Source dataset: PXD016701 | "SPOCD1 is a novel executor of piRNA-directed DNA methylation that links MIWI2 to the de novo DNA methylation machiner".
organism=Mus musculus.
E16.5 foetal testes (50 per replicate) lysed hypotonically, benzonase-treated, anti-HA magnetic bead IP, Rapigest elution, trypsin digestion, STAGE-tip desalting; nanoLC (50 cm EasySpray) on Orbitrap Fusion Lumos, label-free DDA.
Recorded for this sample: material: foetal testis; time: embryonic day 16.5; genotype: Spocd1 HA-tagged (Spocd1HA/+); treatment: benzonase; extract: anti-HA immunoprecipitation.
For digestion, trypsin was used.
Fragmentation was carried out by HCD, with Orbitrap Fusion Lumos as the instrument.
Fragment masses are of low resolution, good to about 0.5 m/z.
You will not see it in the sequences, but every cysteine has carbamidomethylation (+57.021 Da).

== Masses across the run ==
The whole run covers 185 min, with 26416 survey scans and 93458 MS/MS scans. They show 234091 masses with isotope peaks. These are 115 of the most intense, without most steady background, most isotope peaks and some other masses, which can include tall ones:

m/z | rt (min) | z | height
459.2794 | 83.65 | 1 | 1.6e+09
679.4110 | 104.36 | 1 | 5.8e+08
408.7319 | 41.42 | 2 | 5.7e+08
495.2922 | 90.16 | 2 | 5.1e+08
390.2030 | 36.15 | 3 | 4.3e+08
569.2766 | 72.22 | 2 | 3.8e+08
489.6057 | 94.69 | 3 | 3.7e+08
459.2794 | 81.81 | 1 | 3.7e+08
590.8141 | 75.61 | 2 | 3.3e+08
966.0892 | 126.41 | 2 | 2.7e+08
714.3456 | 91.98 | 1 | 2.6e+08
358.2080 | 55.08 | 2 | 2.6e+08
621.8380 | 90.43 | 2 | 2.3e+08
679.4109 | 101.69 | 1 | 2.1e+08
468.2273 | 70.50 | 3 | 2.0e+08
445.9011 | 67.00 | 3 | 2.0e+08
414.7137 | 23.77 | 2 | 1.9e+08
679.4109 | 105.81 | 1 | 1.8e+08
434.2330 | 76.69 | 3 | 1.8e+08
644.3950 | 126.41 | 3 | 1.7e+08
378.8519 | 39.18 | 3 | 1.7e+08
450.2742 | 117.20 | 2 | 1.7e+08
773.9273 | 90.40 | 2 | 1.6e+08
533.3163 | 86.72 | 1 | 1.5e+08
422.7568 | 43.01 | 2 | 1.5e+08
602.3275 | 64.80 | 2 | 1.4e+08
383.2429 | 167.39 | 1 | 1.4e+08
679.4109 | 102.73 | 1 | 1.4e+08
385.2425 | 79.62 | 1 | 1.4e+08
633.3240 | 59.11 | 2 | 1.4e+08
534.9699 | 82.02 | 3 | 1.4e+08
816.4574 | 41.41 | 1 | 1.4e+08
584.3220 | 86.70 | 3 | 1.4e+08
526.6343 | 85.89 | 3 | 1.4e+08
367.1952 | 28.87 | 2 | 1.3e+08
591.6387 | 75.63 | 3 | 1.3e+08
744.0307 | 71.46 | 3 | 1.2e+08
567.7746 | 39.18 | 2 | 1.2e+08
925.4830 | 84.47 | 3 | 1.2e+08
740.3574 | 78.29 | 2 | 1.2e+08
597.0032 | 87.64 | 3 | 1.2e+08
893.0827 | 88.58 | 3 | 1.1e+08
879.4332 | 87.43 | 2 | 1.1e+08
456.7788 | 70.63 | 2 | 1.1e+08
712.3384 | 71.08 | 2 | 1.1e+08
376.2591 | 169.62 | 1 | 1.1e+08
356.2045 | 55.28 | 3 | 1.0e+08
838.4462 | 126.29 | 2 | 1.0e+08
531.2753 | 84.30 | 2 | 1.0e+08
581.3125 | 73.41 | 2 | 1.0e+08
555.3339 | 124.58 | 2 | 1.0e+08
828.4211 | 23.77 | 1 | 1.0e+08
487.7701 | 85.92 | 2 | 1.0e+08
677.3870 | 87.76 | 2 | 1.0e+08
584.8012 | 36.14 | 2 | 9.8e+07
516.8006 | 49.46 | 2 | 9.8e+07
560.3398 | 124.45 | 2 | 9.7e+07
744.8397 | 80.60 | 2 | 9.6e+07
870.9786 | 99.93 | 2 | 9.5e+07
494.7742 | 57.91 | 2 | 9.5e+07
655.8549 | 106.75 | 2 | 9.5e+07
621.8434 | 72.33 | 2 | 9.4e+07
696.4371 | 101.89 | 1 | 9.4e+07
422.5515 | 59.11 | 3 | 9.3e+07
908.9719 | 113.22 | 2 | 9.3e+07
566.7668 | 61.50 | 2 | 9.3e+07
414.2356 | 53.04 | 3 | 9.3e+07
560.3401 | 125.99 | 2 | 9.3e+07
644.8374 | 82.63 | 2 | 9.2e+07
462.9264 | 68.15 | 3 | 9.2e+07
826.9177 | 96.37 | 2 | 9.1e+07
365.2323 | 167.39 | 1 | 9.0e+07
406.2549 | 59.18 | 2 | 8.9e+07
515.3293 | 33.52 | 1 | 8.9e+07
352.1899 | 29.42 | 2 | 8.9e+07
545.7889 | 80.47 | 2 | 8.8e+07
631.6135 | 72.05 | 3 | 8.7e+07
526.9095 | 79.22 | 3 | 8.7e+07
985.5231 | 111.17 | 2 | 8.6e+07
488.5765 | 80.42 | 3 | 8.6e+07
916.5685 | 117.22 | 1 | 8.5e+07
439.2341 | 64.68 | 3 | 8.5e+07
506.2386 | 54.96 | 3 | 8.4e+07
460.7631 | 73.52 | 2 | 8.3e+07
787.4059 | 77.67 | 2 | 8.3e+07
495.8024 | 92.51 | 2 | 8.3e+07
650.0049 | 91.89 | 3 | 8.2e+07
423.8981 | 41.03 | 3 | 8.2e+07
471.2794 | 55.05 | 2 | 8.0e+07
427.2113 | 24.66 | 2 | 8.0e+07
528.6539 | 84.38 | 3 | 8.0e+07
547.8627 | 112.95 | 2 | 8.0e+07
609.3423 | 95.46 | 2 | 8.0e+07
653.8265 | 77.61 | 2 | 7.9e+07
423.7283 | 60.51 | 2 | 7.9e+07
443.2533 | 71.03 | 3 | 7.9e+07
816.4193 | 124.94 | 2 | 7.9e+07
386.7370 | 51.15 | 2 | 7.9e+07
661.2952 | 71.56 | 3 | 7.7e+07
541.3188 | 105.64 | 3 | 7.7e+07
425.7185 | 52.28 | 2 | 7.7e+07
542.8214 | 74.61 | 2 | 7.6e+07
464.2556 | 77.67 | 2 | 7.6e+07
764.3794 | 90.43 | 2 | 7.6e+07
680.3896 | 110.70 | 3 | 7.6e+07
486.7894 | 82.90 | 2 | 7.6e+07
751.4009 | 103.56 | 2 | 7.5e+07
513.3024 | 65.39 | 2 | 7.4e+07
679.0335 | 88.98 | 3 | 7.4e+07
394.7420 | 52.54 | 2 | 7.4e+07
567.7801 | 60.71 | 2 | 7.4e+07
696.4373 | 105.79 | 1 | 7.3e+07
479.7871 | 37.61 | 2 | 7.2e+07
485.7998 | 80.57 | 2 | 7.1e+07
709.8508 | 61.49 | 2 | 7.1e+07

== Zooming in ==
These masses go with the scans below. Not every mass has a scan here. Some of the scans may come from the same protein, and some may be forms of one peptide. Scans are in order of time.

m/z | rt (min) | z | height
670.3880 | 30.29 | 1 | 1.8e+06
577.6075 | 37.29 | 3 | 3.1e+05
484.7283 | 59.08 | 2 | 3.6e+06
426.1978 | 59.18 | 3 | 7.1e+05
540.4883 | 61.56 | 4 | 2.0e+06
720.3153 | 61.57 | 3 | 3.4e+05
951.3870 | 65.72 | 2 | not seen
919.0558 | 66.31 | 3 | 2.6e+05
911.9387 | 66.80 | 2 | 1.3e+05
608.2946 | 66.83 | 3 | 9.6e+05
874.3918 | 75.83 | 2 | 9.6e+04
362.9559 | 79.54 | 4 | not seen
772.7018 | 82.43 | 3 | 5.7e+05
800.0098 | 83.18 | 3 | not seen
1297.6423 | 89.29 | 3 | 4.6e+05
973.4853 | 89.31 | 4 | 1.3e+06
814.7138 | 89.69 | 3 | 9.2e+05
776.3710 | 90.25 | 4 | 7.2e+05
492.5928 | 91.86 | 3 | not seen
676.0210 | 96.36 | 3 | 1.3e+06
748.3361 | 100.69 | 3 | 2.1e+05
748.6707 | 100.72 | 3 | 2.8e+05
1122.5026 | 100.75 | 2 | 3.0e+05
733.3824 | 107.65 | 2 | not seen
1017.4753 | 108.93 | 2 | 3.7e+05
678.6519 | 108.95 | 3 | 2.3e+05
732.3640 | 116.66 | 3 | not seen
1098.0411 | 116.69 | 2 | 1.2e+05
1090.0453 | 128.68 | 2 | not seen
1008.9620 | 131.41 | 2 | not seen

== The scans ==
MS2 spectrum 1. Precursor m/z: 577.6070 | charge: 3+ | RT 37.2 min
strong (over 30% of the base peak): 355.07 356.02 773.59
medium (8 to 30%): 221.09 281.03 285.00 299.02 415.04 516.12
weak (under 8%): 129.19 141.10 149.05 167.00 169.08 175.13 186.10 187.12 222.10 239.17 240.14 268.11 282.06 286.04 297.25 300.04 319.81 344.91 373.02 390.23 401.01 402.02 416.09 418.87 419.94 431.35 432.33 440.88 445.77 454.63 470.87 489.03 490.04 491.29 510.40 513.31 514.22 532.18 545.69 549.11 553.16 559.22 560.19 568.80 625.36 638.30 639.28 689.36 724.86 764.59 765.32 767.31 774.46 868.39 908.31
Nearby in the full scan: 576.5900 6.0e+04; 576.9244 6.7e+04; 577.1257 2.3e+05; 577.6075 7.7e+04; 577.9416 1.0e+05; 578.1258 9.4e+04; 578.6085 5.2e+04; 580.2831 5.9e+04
Best candidate: GQPAKHDETEFTSQR (confidence 99%)
From: Terminal uridylyltransferase 4 (Tut4, B2RX14)
Peak assignments: y3 +SQR = 390.23 | y4 +T = 491.29 | y5 +F = 638.30 | y6 +E = 767.31 | y10^2 = 625.36 | y11^2 +K = 689.36 | y12^2 +A = 724.86 | y13^2 +P = 773.59 | y13^3 = 516.12 | b2 +GQ = 186.10 | y2-18 = 285.00 | b2-17 = 169.08 | y5 isotope = 639.28

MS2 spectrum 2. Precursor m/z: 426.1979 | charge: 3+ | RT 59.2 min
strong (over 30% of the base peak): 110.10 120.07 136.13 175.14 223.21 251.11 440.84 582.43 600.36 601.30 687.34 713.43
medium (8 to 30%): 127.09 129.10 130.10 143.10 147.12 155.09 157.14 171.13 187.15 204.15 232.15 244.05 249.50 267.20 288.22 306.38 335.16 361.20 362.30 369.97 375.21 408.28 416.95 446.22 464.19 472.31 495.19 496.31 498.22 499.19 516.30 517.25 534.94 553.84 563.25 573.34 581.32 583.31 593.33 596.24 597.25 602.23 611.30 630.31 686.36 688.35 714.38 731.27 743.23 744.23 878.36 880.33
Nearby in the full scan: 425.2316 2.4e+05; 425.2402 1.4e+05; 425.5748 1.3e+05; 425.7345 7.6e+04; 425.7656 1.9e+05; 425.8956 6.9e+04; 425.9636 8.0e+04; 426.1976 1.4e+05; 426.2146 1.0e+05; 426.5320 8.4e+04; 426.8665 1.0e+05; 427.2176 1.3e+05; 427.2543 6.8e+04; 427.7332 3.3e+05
Best candidate: IGPEHFTCMGK (confidence 99%)
From: DNA topoisomerase 3-beta-1 (Top3b, Q9Z321)
Peak assignments: y1 +K = 147.12 | y2 +G = 204.15 | y3 +M = 335.16 | y4 +C = 495.19 | y5 +T = 596.24 | y6 +F = 743.23 | y7 +H = 880.33 | y7^2 = 440.84 | y9^2 +PE = 553.84 | y10^2 +G = 582.43 | b2 +IG = 171.13 | y1-18 = 129.10 | a2 = 143.10 | H immonium = 110.10 | F immonium = 120.07 | y5 isotope = 597.25 | y6 isotope = 744.23

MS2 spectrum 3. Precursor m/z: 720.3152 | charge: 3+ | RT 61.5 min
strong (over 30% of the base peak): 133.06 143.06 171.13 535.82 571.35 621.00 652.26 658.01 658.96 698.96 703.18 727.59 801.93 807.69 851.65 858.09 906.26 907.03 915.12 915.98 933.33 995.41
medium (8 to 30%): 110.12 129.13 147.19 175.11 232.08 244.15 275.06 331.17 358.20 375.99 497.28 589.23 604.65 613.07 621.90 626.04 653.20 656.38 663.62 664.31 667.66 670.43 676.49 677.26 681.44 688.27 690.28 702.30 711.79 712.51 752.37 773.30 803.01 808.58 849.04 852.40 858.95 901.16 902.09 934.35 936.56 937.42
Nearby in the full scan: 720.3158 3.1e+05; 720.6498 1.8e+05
Best candidate: VACNTCNVVAHCFENAHR (confidence 99%)
From: DNA topoisomerase 3-beta-1 (Top3b, Q9Z321)
Peak assignments: y1 +R = 175.11 | y4 +NAH = 497.28 | y6 +FE = 773.30 | y7 +C = 933.33 | y8^2 +H = 535.82 | y9^2 +A = 571.35 | y10^2 +V = 621.00 | y11^2 +V = 670.43 | y12^2 +N = 727.59 | y13^2 +C = 807.69 | y14^2 +T = 858.09 | y15^2 +N = 915.12 | y16^2 +C = 995.41 | b2 +VA = 171.13 | b3 +C = 331.17 | b6-18 = 688.27 | a2 = 143.06 | H immonium = 110.12 | y7 isotope = 934.35

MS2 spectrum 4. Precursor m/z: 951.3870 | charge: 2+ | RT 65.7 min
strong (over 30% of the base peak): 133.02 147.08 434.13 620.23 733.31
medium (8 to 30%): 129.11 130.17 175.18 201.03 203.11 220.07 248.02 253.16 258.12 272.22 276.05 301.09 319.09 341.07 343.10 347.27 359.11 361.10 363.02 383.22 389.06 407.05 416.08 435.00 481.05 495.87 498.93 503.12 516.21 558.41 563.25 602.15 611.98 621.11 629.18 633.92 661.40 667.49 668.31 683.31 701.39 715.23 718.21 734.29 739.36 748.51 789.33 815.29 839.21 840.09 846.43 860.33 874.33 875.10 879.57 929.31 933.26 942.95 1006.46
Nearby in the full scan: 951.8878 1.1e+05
Best candidate: SDCSATNCCILGESAEK (confidence 99%)
From: Terminal uridylyltransferase 4 (Tut4, B2RX14)
Peak assignments: y1 +K = 147.08 | y2 +E = 276.05 | y3 +A = 347.27 | y4 +S = 434.13 | y5 +E = 563.25 | y6 +G = 620.23 | y7 +L = 733.31 | y8 +I = 846.43 | y9 +C = 1006.46 | b2 +SD = 203.11 | b3 +C = 363.02 | y1-18 = 129.11 | y2-18 = 258.12 | b5-18 = 503.12 | b7-18 = 718.21 | y6 isotope = 621.11 | y7 isotope = 734.29

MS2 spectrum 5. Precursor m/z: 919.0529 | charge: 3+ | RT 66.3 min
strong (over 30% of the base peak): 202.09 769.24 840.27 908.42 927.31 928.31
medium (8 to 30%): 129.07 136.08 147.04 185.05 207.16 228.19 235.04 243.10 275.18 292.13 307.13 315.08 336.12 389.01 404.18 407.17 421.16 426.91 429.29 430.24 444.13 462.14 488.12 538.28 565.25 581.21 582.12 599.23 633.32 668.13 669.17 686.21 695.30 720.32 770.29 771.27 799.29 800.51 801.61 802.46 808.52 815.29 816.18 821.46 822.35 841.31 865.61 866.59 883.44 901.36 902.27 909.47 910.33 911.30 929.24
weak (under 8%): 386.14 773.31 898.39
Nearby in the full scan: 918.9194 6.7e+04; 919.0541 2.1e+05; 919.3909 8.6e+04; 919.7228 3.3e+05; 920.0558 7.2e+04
Best candidate: SNLEMDSSHQIVCNNVSATSCNCK (confidence 99%)
From: Terminal uridylyltransferase 4 (Tut4, B2RX14)
Peak assignments: y1 +K = 147.04 | y2 +C = 307.13 | y3 +N = 421.16 | y4 +C = 581.21 | y5 +S = 668.13 | y6 +T = 769.24 | y7 +A = 840.27 | y8 +S = 927.31 | b2 +SN = 202.09 | b3 +L = 315.08 | b4 +E = 444.13 | b10^2 = 565.25 | b14^2 = 808.52 | b15^2 +N = 865.61 | y1-18 = 129.07 | b2-17 = 185.05 | y5 isotope = 669.17 | y6 isotope = 770.29 | y7 isotope = 841.31 | y8 isotope = 928.31

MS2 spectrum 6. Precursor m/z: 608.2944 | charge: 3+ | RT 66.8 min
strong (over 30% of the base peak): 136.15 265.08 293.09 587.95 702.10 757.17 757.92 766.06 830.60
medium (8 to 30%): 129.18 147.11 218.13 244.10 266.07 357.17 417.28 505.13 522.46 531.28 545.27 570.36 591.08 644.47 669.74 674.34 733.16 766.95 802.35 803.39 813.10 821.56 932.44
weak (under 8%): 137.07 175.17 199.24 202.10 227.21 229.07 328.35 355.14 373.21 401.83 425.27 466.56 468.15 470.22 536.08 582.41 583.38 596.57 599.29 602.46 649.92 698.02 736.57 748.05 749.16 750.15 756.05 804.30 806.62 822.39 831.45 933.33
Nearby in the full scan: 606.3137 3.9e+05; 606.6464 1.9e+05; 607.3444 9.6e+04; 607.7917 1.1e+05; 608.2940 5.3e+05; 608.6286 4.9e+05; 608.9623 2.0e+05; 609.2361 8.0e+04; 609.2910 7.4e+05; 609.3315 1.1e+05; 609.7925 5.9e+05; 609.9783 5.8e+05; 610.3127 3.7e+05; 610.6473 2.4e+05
Best candidate: YEQDLIEEEEKAQAK (confidence 99%)
From: MCG1035416 (mCG_1035416, A0ABJ3HKR0)
Peak assignments: y1 +K = 147.11 | y2 +A = 218.13 | y4 +AQ = 417.28 | y5 +K = 545.27 | y6 +E = 674.34 | y8 +EE = 932.44 | y9^2 +E = 531.28 | y10^2 +I = 587.95 | y11^2 +L = 644.47 | y12^2 +D = 702.10 | y13^2 +Q = 766.06 | y14^2 +E = 830.60 | b2 +YE = 293.09 | b4 +QD = 536.08 | y1-18 = 129.18 | y9-18^2 = 522.46 | y14-18^2 = 821.56 | a2 = 265.08 | y7 or b13^2 = 803.39 | Y immonium = 136.15 | y8 isotope = 933.33

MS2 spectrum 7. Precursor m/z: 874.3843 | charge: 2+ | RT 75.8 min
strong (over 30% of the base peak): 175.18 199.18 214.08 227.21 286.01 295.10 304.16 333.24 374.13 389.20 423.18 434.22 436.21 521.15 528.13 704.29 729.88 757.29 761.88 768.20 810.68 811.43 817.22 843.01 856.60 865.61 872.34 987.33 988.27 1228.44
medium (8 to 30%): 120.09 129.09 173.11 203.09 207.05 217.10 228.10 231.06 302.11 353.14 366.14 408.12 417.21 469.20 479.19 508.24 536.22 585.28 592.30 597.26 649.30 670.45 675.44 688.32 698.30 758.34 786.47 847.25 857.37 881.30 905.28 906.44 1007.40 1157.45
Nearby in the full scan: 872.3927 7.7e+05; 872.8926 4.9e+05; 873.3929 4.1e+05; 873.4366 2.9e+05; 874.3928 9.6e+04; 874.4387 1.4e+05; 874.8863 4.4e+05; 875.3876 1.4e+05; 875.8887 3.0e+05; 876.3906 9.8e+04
Best candidate: FSSITDTDICNAM[Oxidation]TR (confidence 90%)
From: DNA topoisomerase 3-beta-1 (Top3b, Q9Z321)
Peak assignments: y1 +R = 175.18 | y3 +M[Oxidation]T = 423.18 | y6 +CNA = 768.20 | y7 +I = 881.30 | y13^2 = 757.29 | b5 = 536.22 | b2-18 = 217.10 | b3-18 = 304.16 | b4-18 = 417.21 | a2 = 207.05 | a5 = 508.24 | p-18^2 = 865.61

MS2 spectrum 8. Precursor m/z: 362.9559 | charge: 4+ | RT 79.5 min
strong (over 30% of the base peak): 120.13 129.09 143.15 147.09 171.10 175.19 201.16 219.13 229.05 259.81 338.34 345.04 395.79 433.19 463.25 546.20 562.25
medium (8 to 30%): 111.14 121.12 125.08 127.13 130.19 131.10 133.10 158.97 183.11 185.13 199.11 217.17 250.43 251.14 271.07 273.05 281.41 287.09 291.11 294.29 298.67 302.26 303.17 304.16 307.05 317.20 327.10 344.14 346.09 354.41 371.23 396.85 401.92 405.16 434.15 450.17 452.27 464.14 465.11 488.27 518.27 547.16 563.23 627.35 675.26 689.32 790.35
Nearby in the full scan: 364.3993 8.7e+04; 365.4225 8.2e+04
Best candidate: FREILDLVCKR (confidence 99%)
From: Terminal uridylyltransferase 4 (Tut4, B2RX14)
Peak assignments: y1 +R = 175.19 | y2 +K = 303.17 | y3 +C = 463.25 | y4 +V = 562.25 | y5^2 +L = 338.34 | y6 +D = 790.35 | y6^2 = 395.79 | y7^2 +L = 452.27 | b2 +FR = 304.16 | b3 +E = 433.19 | b3^2 = 217.17 | b4 +I = 546.20 | b2-17 = 287.09 | a3 = 405.16 | a4 = 518.27 | F immonium = 120.13 | b3 isotope = 434.15 | y3 isotope = 464.14 | y4 isotope = 563.23

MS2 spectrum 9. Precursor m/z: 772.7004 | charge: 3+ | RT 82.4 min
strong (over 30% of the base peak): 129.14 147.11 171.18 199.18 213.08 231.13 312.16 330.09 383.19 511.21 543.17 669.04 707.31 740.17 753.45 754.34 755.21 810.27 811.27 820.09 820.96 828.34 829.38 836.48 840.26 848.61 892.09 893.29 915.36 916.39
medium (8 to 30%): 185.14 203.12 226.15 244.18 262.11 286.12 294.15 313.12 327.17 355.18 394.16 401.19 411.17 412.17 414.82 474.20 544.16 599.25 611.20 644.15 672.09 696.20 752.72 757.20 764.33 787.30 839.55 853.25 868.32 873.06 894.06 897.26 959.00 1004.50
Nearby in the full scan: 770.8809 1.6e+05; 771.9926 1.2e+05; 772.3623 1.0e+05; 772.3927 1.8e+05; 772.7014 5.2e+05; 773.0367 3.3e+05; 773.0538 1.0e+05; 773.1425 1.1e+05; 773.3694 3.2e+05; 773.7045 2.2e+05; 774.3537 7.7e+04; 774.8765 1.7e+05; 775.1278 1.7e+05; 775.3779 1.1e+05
Best candidate: unassigned

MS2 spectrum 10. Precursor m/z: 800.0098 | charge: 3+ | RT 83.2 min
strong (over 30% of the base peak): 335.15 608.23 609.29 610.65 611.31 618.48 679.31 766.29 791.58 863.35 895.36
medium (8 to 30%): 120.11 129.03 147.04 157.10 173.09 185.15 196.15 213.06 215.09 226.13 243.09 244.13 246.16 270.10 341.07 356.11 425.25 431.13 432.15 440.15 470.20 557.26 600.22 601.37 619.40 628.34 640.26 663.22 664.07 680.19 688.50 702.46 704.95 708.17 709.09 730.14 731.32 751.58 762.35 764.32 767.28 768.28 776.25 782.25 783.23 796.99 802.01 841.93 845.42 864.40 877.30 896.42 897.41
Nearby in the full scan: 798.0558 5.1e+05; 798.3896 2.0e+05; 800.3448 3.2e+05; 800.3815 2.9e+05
Best candidate: ELSQCICIGTPDGAESAGTDCR picked at isotope +1 (confidence 90%)
From: Terminal uridylyltransferase 4 (Tut4, B2RX14)
Peak assignments: y2 +CR = 335.15 | y5 +GTD = 608.23 | y6 +A = 679.31 | y7 +S = 766.29 | y8 +E = 895.36 | y12^2 = 618.48 | b2 +EL = 243.09 | b6 = 731.32 | y1-18 = 157.10 | y8-18 = 877.30 | b5-18 = 600.22 | a2 = 215.09 | a7 = 863.35 | y6 isotope = 680.19 | y7 isotope = 767.28 | y8 isotope = 896.42

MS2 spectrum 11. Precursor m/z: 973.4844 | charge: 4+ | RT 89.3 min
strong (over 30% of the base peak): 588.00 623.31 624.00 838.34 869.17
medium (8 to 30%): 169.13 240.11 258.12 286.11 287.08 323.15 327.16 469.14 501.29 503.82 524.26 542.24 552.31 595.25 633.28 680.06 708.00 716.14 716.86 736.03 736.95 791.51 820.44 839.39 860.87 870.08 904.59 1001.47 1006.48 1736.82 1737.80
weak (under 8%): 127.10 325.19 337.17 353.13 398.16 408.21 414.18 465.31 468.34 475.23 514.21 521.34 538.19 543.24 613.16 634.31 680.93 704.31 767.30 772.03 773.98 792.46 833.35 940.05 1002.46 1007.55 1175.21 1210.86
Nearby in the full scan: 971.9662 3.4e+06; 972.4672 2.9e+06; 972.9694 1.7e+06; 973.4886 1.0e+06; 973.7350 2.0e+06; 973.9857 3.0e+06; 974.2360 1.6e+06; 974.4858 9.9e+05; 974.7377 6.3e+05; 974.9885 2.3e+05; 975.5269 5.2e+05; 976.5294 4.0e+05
Best candidate: KFHYFVDSIAGMDELMEVSFSPLAATGKPLSRCGK picked at isotope +2 (confidence 90%); SPAASGAPQAPAPAALLAGSPGGDAAPGPAPASSAPAGGEDAEKK (confidence 5%)
From: DNA topoisomerase 3-beta-1 (Top3b, Q9Z321)
Peak assignments for the first candidate: y10^2 = 552.31 | y11^2 +A = 588.00 | y12^2 +A = 623.31 | y13^2 +L = 680.06 | y15^2 +SP = 772.03 | b7^2 = 469.14 | b11^2 = 633.28 | b2-18 = 258.12 | b8-18 = 1006.48 | b15-17 = 1736.82 | b15-17 isotope = 1737.80

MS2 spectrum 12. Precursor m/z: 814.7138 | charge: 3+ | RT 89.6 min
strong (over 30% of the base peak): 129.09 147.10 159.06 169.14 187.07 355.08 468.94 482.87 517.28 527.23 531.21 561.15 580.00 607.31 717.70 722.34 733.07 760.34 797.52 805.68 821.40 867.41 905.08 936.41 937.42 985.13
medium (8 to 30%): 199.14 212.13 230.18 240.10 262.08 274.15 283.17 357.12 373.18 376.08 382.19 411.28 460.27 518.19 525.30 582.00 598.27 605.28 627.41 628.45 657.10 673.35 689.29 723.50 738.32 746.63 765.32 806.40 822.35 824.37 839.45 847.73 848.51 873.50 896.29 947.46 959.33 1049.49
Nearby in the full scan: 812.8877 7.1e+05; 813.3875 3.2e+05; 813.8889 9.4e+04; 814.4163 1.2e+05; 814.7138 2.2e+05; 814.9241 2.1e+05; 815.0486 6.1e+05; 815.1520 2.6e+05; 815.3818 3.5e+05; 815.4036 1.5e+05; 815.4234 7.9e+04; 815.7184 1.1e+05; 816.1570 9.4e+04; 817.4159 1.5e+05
Best candidate: VSADTCNTCEAALLDVDFNKAK (confidence 99%)
From: DNA topoisomerase 3-beta-1 (Top3b, Q9Z321)
Peak assignments: y1 +K = 147.10 | y4 +NKA = 460.27 | y5 +F = 607.31 | y6 +D = 722.34 | y7 +V = 821.40 | y7^2 = 411.28 | y8 +D = 936.41 | y8^2 = 468.94 | y9 +L = 1049.49 | y9^2 = 525.30 | y10^2 +L = 582.00 | y13^2 +EAA = 717.70 | y14^2 +C = 797.52 | y16^2 +NT = 905.08 | y17^2 +C = 985.13 | y17^3 = 657.10 | b2 +VS = 187.07 | b4 +AD = 373.18 | b11^2 = 605.28 | y1-18 = 129.09 | b3-18 = 240.10 | b4-18 = 355.08 | a2 = 159.06 | a3 = 230.18 | y6 isotope = 723.50 | y7 isotope = 822.35 | y8 isotope = 937.42

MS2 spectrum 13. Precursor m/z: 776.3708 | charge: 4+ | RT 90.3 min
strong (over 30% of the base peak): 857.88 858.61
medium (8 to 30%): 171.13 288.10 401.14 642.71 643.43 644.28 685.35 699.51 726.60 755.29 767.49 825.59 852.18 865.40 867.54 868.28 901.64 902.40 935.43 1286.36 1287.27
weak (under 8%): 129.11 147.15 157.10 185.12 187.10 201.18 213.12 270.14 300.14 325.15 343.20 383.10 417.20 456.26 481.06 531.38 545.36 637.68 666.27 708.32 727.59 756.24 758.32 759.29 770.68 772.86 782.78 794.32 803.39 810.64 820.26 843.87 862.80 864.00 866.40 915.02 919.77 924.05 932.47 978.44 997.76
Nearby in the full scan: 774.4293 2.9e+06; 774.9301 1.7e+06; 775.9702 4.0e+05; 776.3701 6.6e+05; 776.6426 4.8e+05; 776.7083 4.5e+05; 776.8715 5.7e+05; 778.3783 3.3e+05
Against scan 6, the neutral mass is about 1279.59 Da heavier. Shared peaks include scan 6's y1, y4, y5 and y9^2.
Best candidate: IGETMPSAYSSRYEQDLIEEEEKAQAK (confidence 99%)
From: MCG1035416 (mCG_1035416, A0ABJ3HKR0)
Peak assignments: y1 +K = 147.15 | y4 +AQA = 417.20 | y5 +K = 545.36 | y7 +EE = 803.39 | y9^2 +EE = 531.38 | y21^3 = 825.59 | y22^2 +P = 1286.36 | y22^3 = 857.88 | y23^3 +M = 901.64 | y24^3 +T = 935.43 | b2 +IG = 171.13 | b3 +E = 300.14 | b4 +T = 401.14 | y1-18 = 129.11 | b4-18 = 383.10

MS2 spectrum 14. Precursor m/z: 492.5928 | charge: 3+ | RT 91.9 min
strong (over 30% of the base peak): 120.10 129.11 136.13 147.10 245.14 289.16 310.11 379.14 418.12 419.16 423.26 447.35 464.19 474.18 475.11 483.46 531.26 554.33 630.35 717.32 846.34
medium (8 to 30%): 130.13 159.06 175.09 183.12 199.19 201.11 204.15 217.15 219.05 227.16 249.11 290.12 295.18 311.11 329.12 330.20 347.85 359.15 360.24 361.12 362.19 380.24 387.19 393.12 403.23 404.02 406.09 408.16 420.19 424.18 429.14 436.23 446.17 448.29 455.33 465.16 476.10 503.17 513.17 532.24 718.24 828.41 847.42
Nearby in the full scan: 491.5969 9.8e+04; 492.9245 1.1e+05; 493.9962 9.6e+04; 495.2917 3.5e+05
Best candidate: KTGMLVEYMLYK (confidence 99%)
From: MCG1035416 (mCG_1035416, A0ABJ3HKR0)
Peak assignments: y1 +K = 147.10 | y2 +Y = 310.11 | y3 +L = 423.26 | y4 +M = 554.33 | y5 +Y = 717.32 | y5^2 = 359.15 | y6 +E = 846.34 | b4 = 418.12 | b5 +L = 531.26 | b6 +V = 630.35 | y1-18 = 129.11 | Y immonium = 136.13 | b5 isotope = 532.24 | y5 isotope = 718.24 | y6 isotope = 847.42

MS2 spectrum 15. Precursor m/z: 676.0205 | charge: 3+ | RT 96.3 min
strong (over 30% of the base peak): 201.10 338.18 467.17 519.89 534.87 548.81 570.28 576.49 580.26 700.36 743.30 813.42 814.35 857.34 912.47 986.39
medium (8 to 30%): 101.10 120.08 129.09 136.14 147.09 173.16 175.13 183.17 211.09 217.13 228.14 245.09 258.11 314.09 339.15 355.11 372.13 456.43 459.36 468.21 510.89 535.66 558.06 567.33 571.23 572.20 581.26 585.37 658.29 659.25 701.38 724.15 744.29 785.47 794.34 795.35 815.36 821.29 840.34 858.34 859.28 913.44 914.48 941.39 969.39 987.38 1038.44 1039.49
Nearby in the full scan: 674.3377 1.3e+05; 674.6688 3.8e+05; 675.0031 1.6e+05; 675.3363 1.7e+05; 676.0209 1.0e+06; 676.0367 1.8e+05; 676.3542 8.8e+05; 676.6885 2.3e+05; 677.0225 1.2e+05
Best candidate: KLITEDLVQENYLEYR (confidence 99%)
From: MCG1035416 (mCG_1035416, A0ABJ3HKR0)
Peak assignments: y1 +R = 175.13 | y2 +Y = 338.18 | y3 +E = 467.17 | y4 +L = 580.26 | y5 +Y = 743.30 | y5^2 = 372.13 | y6 +N = 857.34 | y7 +E = 986.39 | y8^2 +Q = 558.06 | b3 +KLI = 355.11 | b6 +TED = 700.36 | b7 +L = 813.42 | b8 +V = 912.47 | b12^2 = 724.15 | y6-17 = 840.34 | y7-17 = 969.39 | b5-18 = 567.33 | b10-18^2 = 576.49 | a1 = 101.10 | a7 = 785.47 | b5 or b10^2 = 585.37 | Y immonium = 136.14 | y3 isotope = 468.21 | y4 isotope = 581.26 | b6 isotope = 701.38 | y5 isotope = 744.29 | b7 isotope = 814.35 | y6 isotope = 858.34 | b8 isotope = 913.44 | y7 isotope = 987.38

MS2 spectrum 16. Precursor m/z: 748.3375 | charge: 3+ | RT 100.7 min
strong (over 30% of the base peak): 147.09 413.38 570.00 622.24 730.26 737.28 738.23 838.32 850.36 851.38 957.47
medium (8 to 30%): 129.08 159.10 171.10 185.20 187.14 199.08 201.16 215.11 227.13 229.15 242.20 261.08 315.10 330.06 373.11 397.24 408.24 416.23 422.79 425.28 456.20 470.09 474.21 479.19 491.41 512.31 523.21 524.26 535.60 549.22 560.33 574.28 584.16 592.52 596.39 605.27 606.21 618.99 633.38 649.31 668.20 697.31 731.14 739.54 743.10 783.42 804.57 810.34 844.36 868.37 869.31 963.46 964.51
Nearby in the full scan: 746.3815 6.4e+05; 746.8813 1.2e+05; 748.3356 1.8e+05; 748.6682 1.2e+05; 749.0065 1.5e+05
Compared with scan 12, the neutral mass is about 199.13 Da lighter. Shared peaks include that scan's b2, b4 and y1. Shifted by that mass: that scan's y4 to 261.08 (y2 here), y5 to 408.24 (y3 here), y6 to 523.21 (y4 here), y7 to 622.24 (y5 here), y8 to 737.28 (y6 here).
Best candidate: VSADTCNTCEAALLDVDFNK (confidence 99%)
From: DNA topoisomerase 3-beta-1 (Top3b, Q9Z321)
Peak assignments: y1 +K = 147.09 | y2 +N = 261.08 | y3 +F = 408.24 | y4 +D = 523.21 | y5 +V = 622.24 | y6 +D = 737.28 | y7 +L = 850.36 | y8 +L = 963.46 | b2 +VS = 187.14 | b4 +AD = 373.11 | b5 +T = 474.21 | b10^2 = 570.00 | b13^2 +AAL = 697.31 | y1-18 = 129.08 | b5-18 = 456.20 | b7-18 = 730.26 | a2 = 159.10 | b11^2 or y5-17 = 605.27 | b7-18 isotope = 731.14 | y6 isotope = 738.23 | y7 isotope = 851.38 | y8 isotope = 964.51

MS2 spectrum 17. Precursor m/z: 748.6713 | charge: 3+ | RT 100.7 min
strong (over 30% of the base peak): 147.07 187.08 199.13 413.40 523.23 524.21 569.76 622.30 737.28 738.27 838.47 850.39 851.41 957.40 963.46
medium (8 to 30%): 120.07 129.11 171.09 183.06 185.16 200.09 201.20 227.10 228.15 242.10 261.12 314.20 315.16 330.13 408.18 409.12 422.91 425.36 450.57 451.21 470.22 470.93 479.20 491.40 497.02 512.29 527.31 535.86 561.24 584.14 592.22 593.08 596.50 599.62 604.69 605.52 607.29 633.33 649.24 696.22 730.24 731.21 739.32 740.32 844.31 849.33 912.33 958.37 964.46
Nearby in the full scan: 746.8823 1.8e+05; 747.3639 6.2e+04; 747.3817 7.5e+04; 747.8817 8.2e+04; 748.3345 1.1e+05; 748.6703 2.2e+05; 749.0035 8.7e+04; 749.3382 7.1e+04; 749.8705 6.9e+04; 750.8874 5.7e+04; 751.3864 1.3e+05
Best candidate: VSADTCNTCEAALLDVDFNK picked at isotope +1 (confidence 99%)
From: DNA topoisomerase 3-beta-1 (Top3b, Q9Z321)
Peak assignments: y1 +K = 147.07 | y2 +N = 261.12 | y3 +F = 408.18 | y4 +D = 523.23 | y5 +V = 622.30 | y6 +D = 737.28 | y7 +L = 850.39 | y8 +L = 963.46 | b2 +VS = 187.08 | b8 = 849.33 | b10^2 +CE = 569.76 | y1-18 = 129.11 | b7-18 = 730.24 | F immonium = 120.07 | y6 isotope = 738.27 | y7 isotope = 851.41 | y8 isotope = 964.46

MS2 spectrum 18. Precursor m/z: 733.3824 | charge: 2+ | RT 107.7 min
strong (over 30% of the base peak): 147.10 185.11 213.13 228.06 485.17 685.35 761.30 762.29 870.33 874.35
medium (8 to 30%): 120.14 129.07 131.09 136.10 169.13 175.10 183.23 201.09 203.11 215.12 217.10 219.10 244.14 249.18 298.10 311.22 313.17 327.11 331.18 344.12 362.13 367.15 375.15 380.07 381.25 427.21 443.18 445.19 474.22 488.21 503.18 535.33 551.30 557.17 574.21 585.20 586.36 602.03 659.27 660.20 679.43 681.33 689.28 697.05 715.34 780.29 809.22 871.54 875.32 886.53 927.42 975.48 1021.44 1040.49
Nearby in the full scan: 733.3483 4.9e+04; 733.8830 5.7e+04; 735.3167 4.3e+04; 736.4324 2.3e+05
Best candidate: VIMTFLPECSLR (confidence 95%)
From: Terminal uridylyltransferase 4 (Tut4, B2RX14)
Peak assignments: y1 +R = 175.10 | y3 +SL = 375.15 | y4 +C = 535.33 | y6 +PE = 761.30 | y6^2 = 381.25 | y7 +L = 874.35 | y8 +F = 1021.44 | b2 +VI = 213.13 | b3 +M = 344.12 | b4 +T = 445.19 | b4-18 = 427.21 | b5-18 = 574.21 | a2 = 185.11 | F immonium = 120.14 | y6 isotope = 762.29 | y7 isotope = 875.32

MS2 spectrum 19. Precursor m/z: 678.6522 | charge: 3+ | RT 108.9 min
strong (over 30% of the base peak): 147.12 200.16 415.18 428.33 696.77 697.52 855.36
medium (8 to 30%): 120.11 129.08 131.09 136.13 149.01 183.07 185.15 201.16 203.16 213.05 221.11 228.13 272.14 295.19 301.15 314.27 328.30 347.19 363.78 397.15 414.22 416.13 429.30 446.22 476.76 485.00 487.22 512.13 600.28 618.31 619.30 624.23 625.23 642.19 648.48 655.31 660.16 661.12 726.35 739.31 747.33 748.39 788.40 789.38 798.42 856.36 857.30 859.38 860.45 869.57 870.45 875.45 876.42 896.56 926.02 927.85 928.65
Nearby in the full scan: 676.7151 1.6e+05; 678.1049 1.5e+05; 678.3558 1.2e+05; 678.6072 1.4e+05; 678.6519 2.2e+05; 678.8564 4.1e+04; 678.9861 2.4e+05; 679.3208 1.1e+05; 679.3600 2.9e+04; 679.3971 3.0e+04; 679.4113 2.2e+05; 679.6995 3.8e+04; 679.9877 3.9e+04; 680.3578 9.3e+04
Best candidate: QVPDSDPPCYQFLWGPK (confidence 99%)
From: MCG1035416 (mCG_1035416, A0ABJ3HKR0)
Peak assignments: y1 +K = 147.12 | y3 +GP = 301.15 | y4 +W = 487.22 | y5 +L = 600.28 | y6 +F = 747.33 | y7 +Q = 875.45 | y10^2 +PCY = 648.48 | y11^2 +P = 696.77 | y14^2 +DSD = 855.36 | b2 +QV = 228.13 | b6 = 642.19 | b7 +P = 739.31 | y1-18 = 129.08 | b6-18 = 624.23 | a2 = 200.16 | F immonium = 120.11 | Y immonium = 136.13 | b6-18 isotope = 625.23 | y6 isotope = 748.39 | y7 isotope = 876.42

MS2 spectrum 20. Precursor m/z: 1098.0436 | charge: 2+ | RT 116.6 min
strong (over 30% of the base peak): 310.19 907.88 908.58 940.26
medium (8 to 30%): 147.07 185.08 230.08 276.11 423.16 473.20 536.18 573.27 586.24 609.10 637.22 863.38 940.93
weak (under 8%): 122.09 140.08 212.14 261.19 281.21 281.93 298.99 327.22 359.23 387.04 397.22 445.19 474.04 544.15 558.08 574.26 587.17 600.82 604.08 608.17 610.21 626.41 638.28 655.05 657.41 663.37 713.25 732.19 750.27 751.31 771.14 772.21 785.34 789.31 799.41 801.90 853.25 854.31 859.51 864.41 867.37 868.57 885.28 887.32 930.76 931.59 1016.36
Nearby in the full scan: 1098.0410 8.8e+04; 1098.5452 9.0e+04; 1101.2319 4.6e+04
Best candidate: QTSPPDYLTEAELITLM[Oxidation]EK (confidence 99%)
From: DNA topoisomerase 3-beta-1 (Top3b, Q9Z321)
Peak assignments: y1 +K = 147.07 | y2 +E = 276.11 | y3 +M[Oxidation] = 423.16 | y4 +L = 536.18 | y5 +T = 637.22 | y6 +I = 750.27 | y7 +L = 863.38 | y13^2 = 785.34 | y16^2 +PPD = 940.26 | b2 +QT = 230.08 | b7 = 789.31 | b2-18 = 212.14 | b4-17 = 397.22 | b6-18 = 608.17 | b6-17 = 609.10 | b8-17 = 885.28 | b6-17 isotope = 610.21 | y5 isotope = 638.28

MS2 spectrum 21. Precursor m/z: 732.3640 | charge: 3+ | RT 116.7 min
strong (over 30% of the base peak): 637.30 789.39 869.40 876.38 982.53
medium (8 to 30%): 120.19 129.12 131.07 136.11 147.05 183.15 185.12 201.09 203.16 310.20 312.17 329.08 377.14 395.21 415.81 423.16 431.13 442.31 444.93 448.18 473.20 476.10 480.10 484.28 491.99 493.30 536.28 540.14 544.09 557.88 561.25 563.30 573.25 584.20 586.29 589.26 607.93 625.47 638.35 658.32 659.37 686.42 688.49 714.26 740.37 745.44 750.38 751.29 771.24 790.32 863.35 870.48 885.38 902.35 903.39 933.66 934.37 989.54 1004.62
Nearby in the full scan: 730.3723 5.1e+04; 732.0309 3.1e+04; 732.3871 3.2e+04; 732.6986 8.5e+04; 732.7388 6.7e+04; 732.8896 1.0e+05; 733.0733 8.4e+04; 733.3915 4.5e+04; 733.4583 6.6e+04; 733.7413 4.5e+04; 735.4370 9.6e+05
The same neutral mass as scan 20, at another charge and at about the same time. The peaks in common include that scan's b7, y1, y3, y4, y5, y6 and y7.
Best candidate: QTSPPDYLTEAELITLM[Oxidation]EK (confidence 90%)
From: DNA topoisomerase 3-beta-1 (Top3b, Q9Z321)
Peak assignments: y1 +K = 147.05 | y3 +M[Oxidation]E = 423.16 | y4 +L = 536.28 | y5 +T = 637.30 | y6 +I = 750.38 | y7 +L = 863.35 | b7 = 789.39 | b8 +L = 902.35 | y1-18 = 129.12 | b8-17 = 885.38 | b10-18^2 = 557.88 | b9-18^2 or b5-18 = 493.30 | Y immonium = 136.11 | y5 isotope = 638.35 | y6 isotope = 751.29 | b7 isotope = 790.32

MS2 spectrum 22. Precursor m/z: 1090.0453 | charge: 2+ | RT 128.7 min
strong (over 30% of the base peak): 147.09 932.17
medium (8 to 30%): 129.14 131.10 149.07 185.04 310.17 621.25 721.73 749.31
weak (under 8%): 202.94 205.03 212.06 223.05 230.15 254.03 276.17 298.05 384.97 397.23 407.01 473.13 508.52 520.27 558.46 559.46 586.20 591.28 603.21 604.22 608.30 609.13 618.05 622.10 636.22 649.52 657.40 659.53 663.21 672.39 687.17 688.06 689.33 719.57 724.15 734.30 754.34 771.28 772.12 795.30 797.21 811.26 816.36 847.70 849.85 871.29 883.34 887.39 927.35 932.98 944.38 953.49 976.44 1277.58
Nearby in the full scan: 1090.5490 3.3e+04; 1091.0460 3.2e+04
Compared with scan 21, this peptide measures about 15.99 Da lighter. Recurring here: scan 21's y1. Moved by the same mass: that scan's y3 to 407.01, y4 to 520.27, y5 to 621.25, y6 to 734.30.
Best candidate: QTSPPDYLTEAELITLMEK (confidence 99%)
From: DNA topoisomerase 3-beta-1 (Top3b, Q9Z321)
Peak assignments: y1 +K = 147.09 | y2 +E = 276.17 | y3 +M = 407.01 | y4 +L = 520.27 | y5 +T = 621.25 | y6 +I = 734.30 | y8 +EL = 976.44 | y11 +TEA = 1277.58 | y16^2 = 932.17 | b2 +QT = 230.15 | y1-18 = 129.14 | y5-18 = 603.21 | b2-18 = 212.06 | b4-17 = 397.23 | b6-18 = 608.30 | b6-17 = 609.13 | b7-18 = 771.28 | b7-17 = 772.12 | y5 isotope = 622.10

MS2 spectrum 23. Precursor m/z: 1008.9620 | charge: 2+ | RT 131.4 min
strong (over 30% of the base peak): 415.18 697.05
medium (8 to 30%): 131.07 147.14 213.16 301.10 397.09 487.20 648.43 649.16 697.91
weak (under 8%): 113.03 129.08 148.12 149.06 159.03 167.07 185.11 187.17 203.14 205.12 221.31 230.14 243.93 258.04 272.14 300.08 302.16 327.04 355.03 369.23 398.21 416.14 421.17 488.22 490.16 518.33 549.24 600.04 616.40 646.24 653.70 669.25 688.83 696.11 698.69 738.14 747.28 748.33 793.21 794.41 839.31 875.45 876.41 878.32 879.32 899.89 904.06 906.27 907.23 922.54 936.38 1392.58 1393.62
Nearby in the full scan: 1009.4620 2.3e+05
Against scan 19, this peptide measures about 17.03 Da lighter. The peaks in common include that scan's y1, y3, y4, y6, y7, y10^2 and y11^2.
Best candidate: [Gln->pyro-Glu]-QVPDSDPPCYQFLWGPK (confidence 99%)
From: MCG1035416 (mCG_1035416, A0ABJ3HKR0)
Peak assignments: y1 +K = 147.14 | y2 +P = 243.93 | y3 +G = 301.10 | y4 +W = 487.20 | y6 +FL = 747.28 | y7 +Q = 875.45 | y10^2 +PCY = 648.43 | y11 +P = 1392.58 | y11^2 = 697.05 | y15^2 = 904.06 | y1-18 = 129.08 | W immonium = 159.03 | y4 isotope = 488.22 | y7 isotope = 876.41 | y11 isotope = 1393.62

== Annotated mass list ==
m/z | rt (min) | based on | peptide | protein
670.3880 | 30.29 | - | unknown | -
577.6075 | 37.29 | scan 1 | GQPAKHDETEFTSQR | Tut4
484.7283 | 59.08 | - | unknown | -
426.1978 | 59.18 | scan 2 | IGPEHFTCMGK | Top3b
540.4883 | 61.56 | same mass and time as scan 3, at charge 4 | VACNTCNVVAHCFENAHR | Top3b
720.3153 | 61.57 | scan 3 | VACNTCNVVAHCFENAHR | Top3b
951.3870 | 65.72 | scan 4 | SDCSATNCCILGESAEK | Tut4
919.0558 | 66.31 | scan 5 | SNLEMDSSHQIVCNNVSATSCNCK | Tut4
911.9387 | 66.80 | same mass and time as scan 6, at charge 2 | YEQDLIEEEEKAQAK | MCG1035416 (A0ABJ3HKR0)
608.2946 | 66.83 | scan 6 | YEQDLIEEEEKAQAK | MCG1035416 (A0ABJ3HKR0)
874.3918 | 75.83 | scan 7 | FSSITDTDICNAM[Oxidation]TR | Top3b
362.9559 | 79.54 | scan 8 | FREILDLVCKR | Tut4
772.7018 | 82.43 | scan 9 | unknown | -
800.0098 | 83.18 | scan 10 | ELSQCICIGTPDGAESAGTDCR picked at isotope +1 | Tut4
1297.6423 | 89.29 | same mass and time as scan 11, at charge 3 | KFHYFVDSIAGMDELMEVSFSPLAATGKPLSRCGK picked at isotope +2 | Top3b
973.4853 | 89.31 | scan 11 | KFHYFVDSIAGMDELMEVSFSPLAATGKPLSRCGK picked at isotope +2 | Top3b
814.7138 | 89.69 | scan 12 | VSADTCNTCEAALLDVDFNKAK | Top3b
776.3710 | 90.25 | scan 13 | IGETMPSAYSSRYEQDLIEEEEKAQAK | MCG1035416 (A0ABJ3HKR0)
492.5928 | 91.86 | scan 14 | KTGMLVEYMLYK | MCG1035416 (A0ABJ3HKR0)
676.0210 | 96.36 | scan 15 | KLITEDLVQENYLEYR | MCG1035416 (A0ABJ3HKR0)
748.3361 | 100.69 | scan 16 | VSADTCNTCEAALLDVDFNK | Top3b
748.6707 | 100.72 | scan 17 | VSADTCNTCEAALLDVDFNK picked at isotope +1 | Top3b
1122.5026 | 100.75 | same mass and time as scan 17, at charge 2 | VSADTCNTCEAALLDVDFNK picked at isotope +1 | Top3b
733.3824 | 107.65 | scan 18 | VIMTFLPECSLR | Tut4
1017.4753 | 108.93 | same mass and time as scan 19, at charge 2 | QVPDSDPPCYQFLWGPK | MCG1035416 (A0ABJ3HKR0)
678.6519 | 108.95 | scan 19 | QVPDSDPPCYQFLWGPK | MCG1035416 (A0ABJ3HKR0)
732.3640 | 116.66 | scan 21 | QTSPPDYLTEAELITLM[Oxidation]EK | Top3b
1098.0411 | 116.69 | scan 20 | QTSPPDYLTEAELITLM[Oxidation]EK | Top3b
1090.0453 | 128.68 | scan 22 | QTSPPDYLTEAELITLMEK | Top3b
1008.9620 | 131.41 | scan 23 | [Gln->pyro-Glu]-QVPDSDPPCYQFLWGPK | MCG1035416 (A0ABJ3HKR0)

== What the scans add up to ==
- Scans 1, 4, 5, 8, 10 and 18: 6 peptides of Terminal uridylyltransferase 4 (Tut4, B2RX14). These scans cover residues 406-417, 758-774, 780-794, 849-894 and 964-974 of its 1644 residues.
- Scans 2, 3, 7, 11, 12, 16, 17, 20, 21 and 22: 7 peptides of DNA topoisomerase 3-beta-1 (Top3b, Q9Z321). These scans cover residues 152-166, 435-445, 487-505, 592-626, 746-763 and 766-787 of its 862 residues.
- Scans 6, 13, 14, 15, 19 and 23: 5 peptides of MCG1035416 (mCG_1035416, A0ABJ3HKR0). These scans cover residues 109-120, 241-273 and 290-316 of its 340 residues.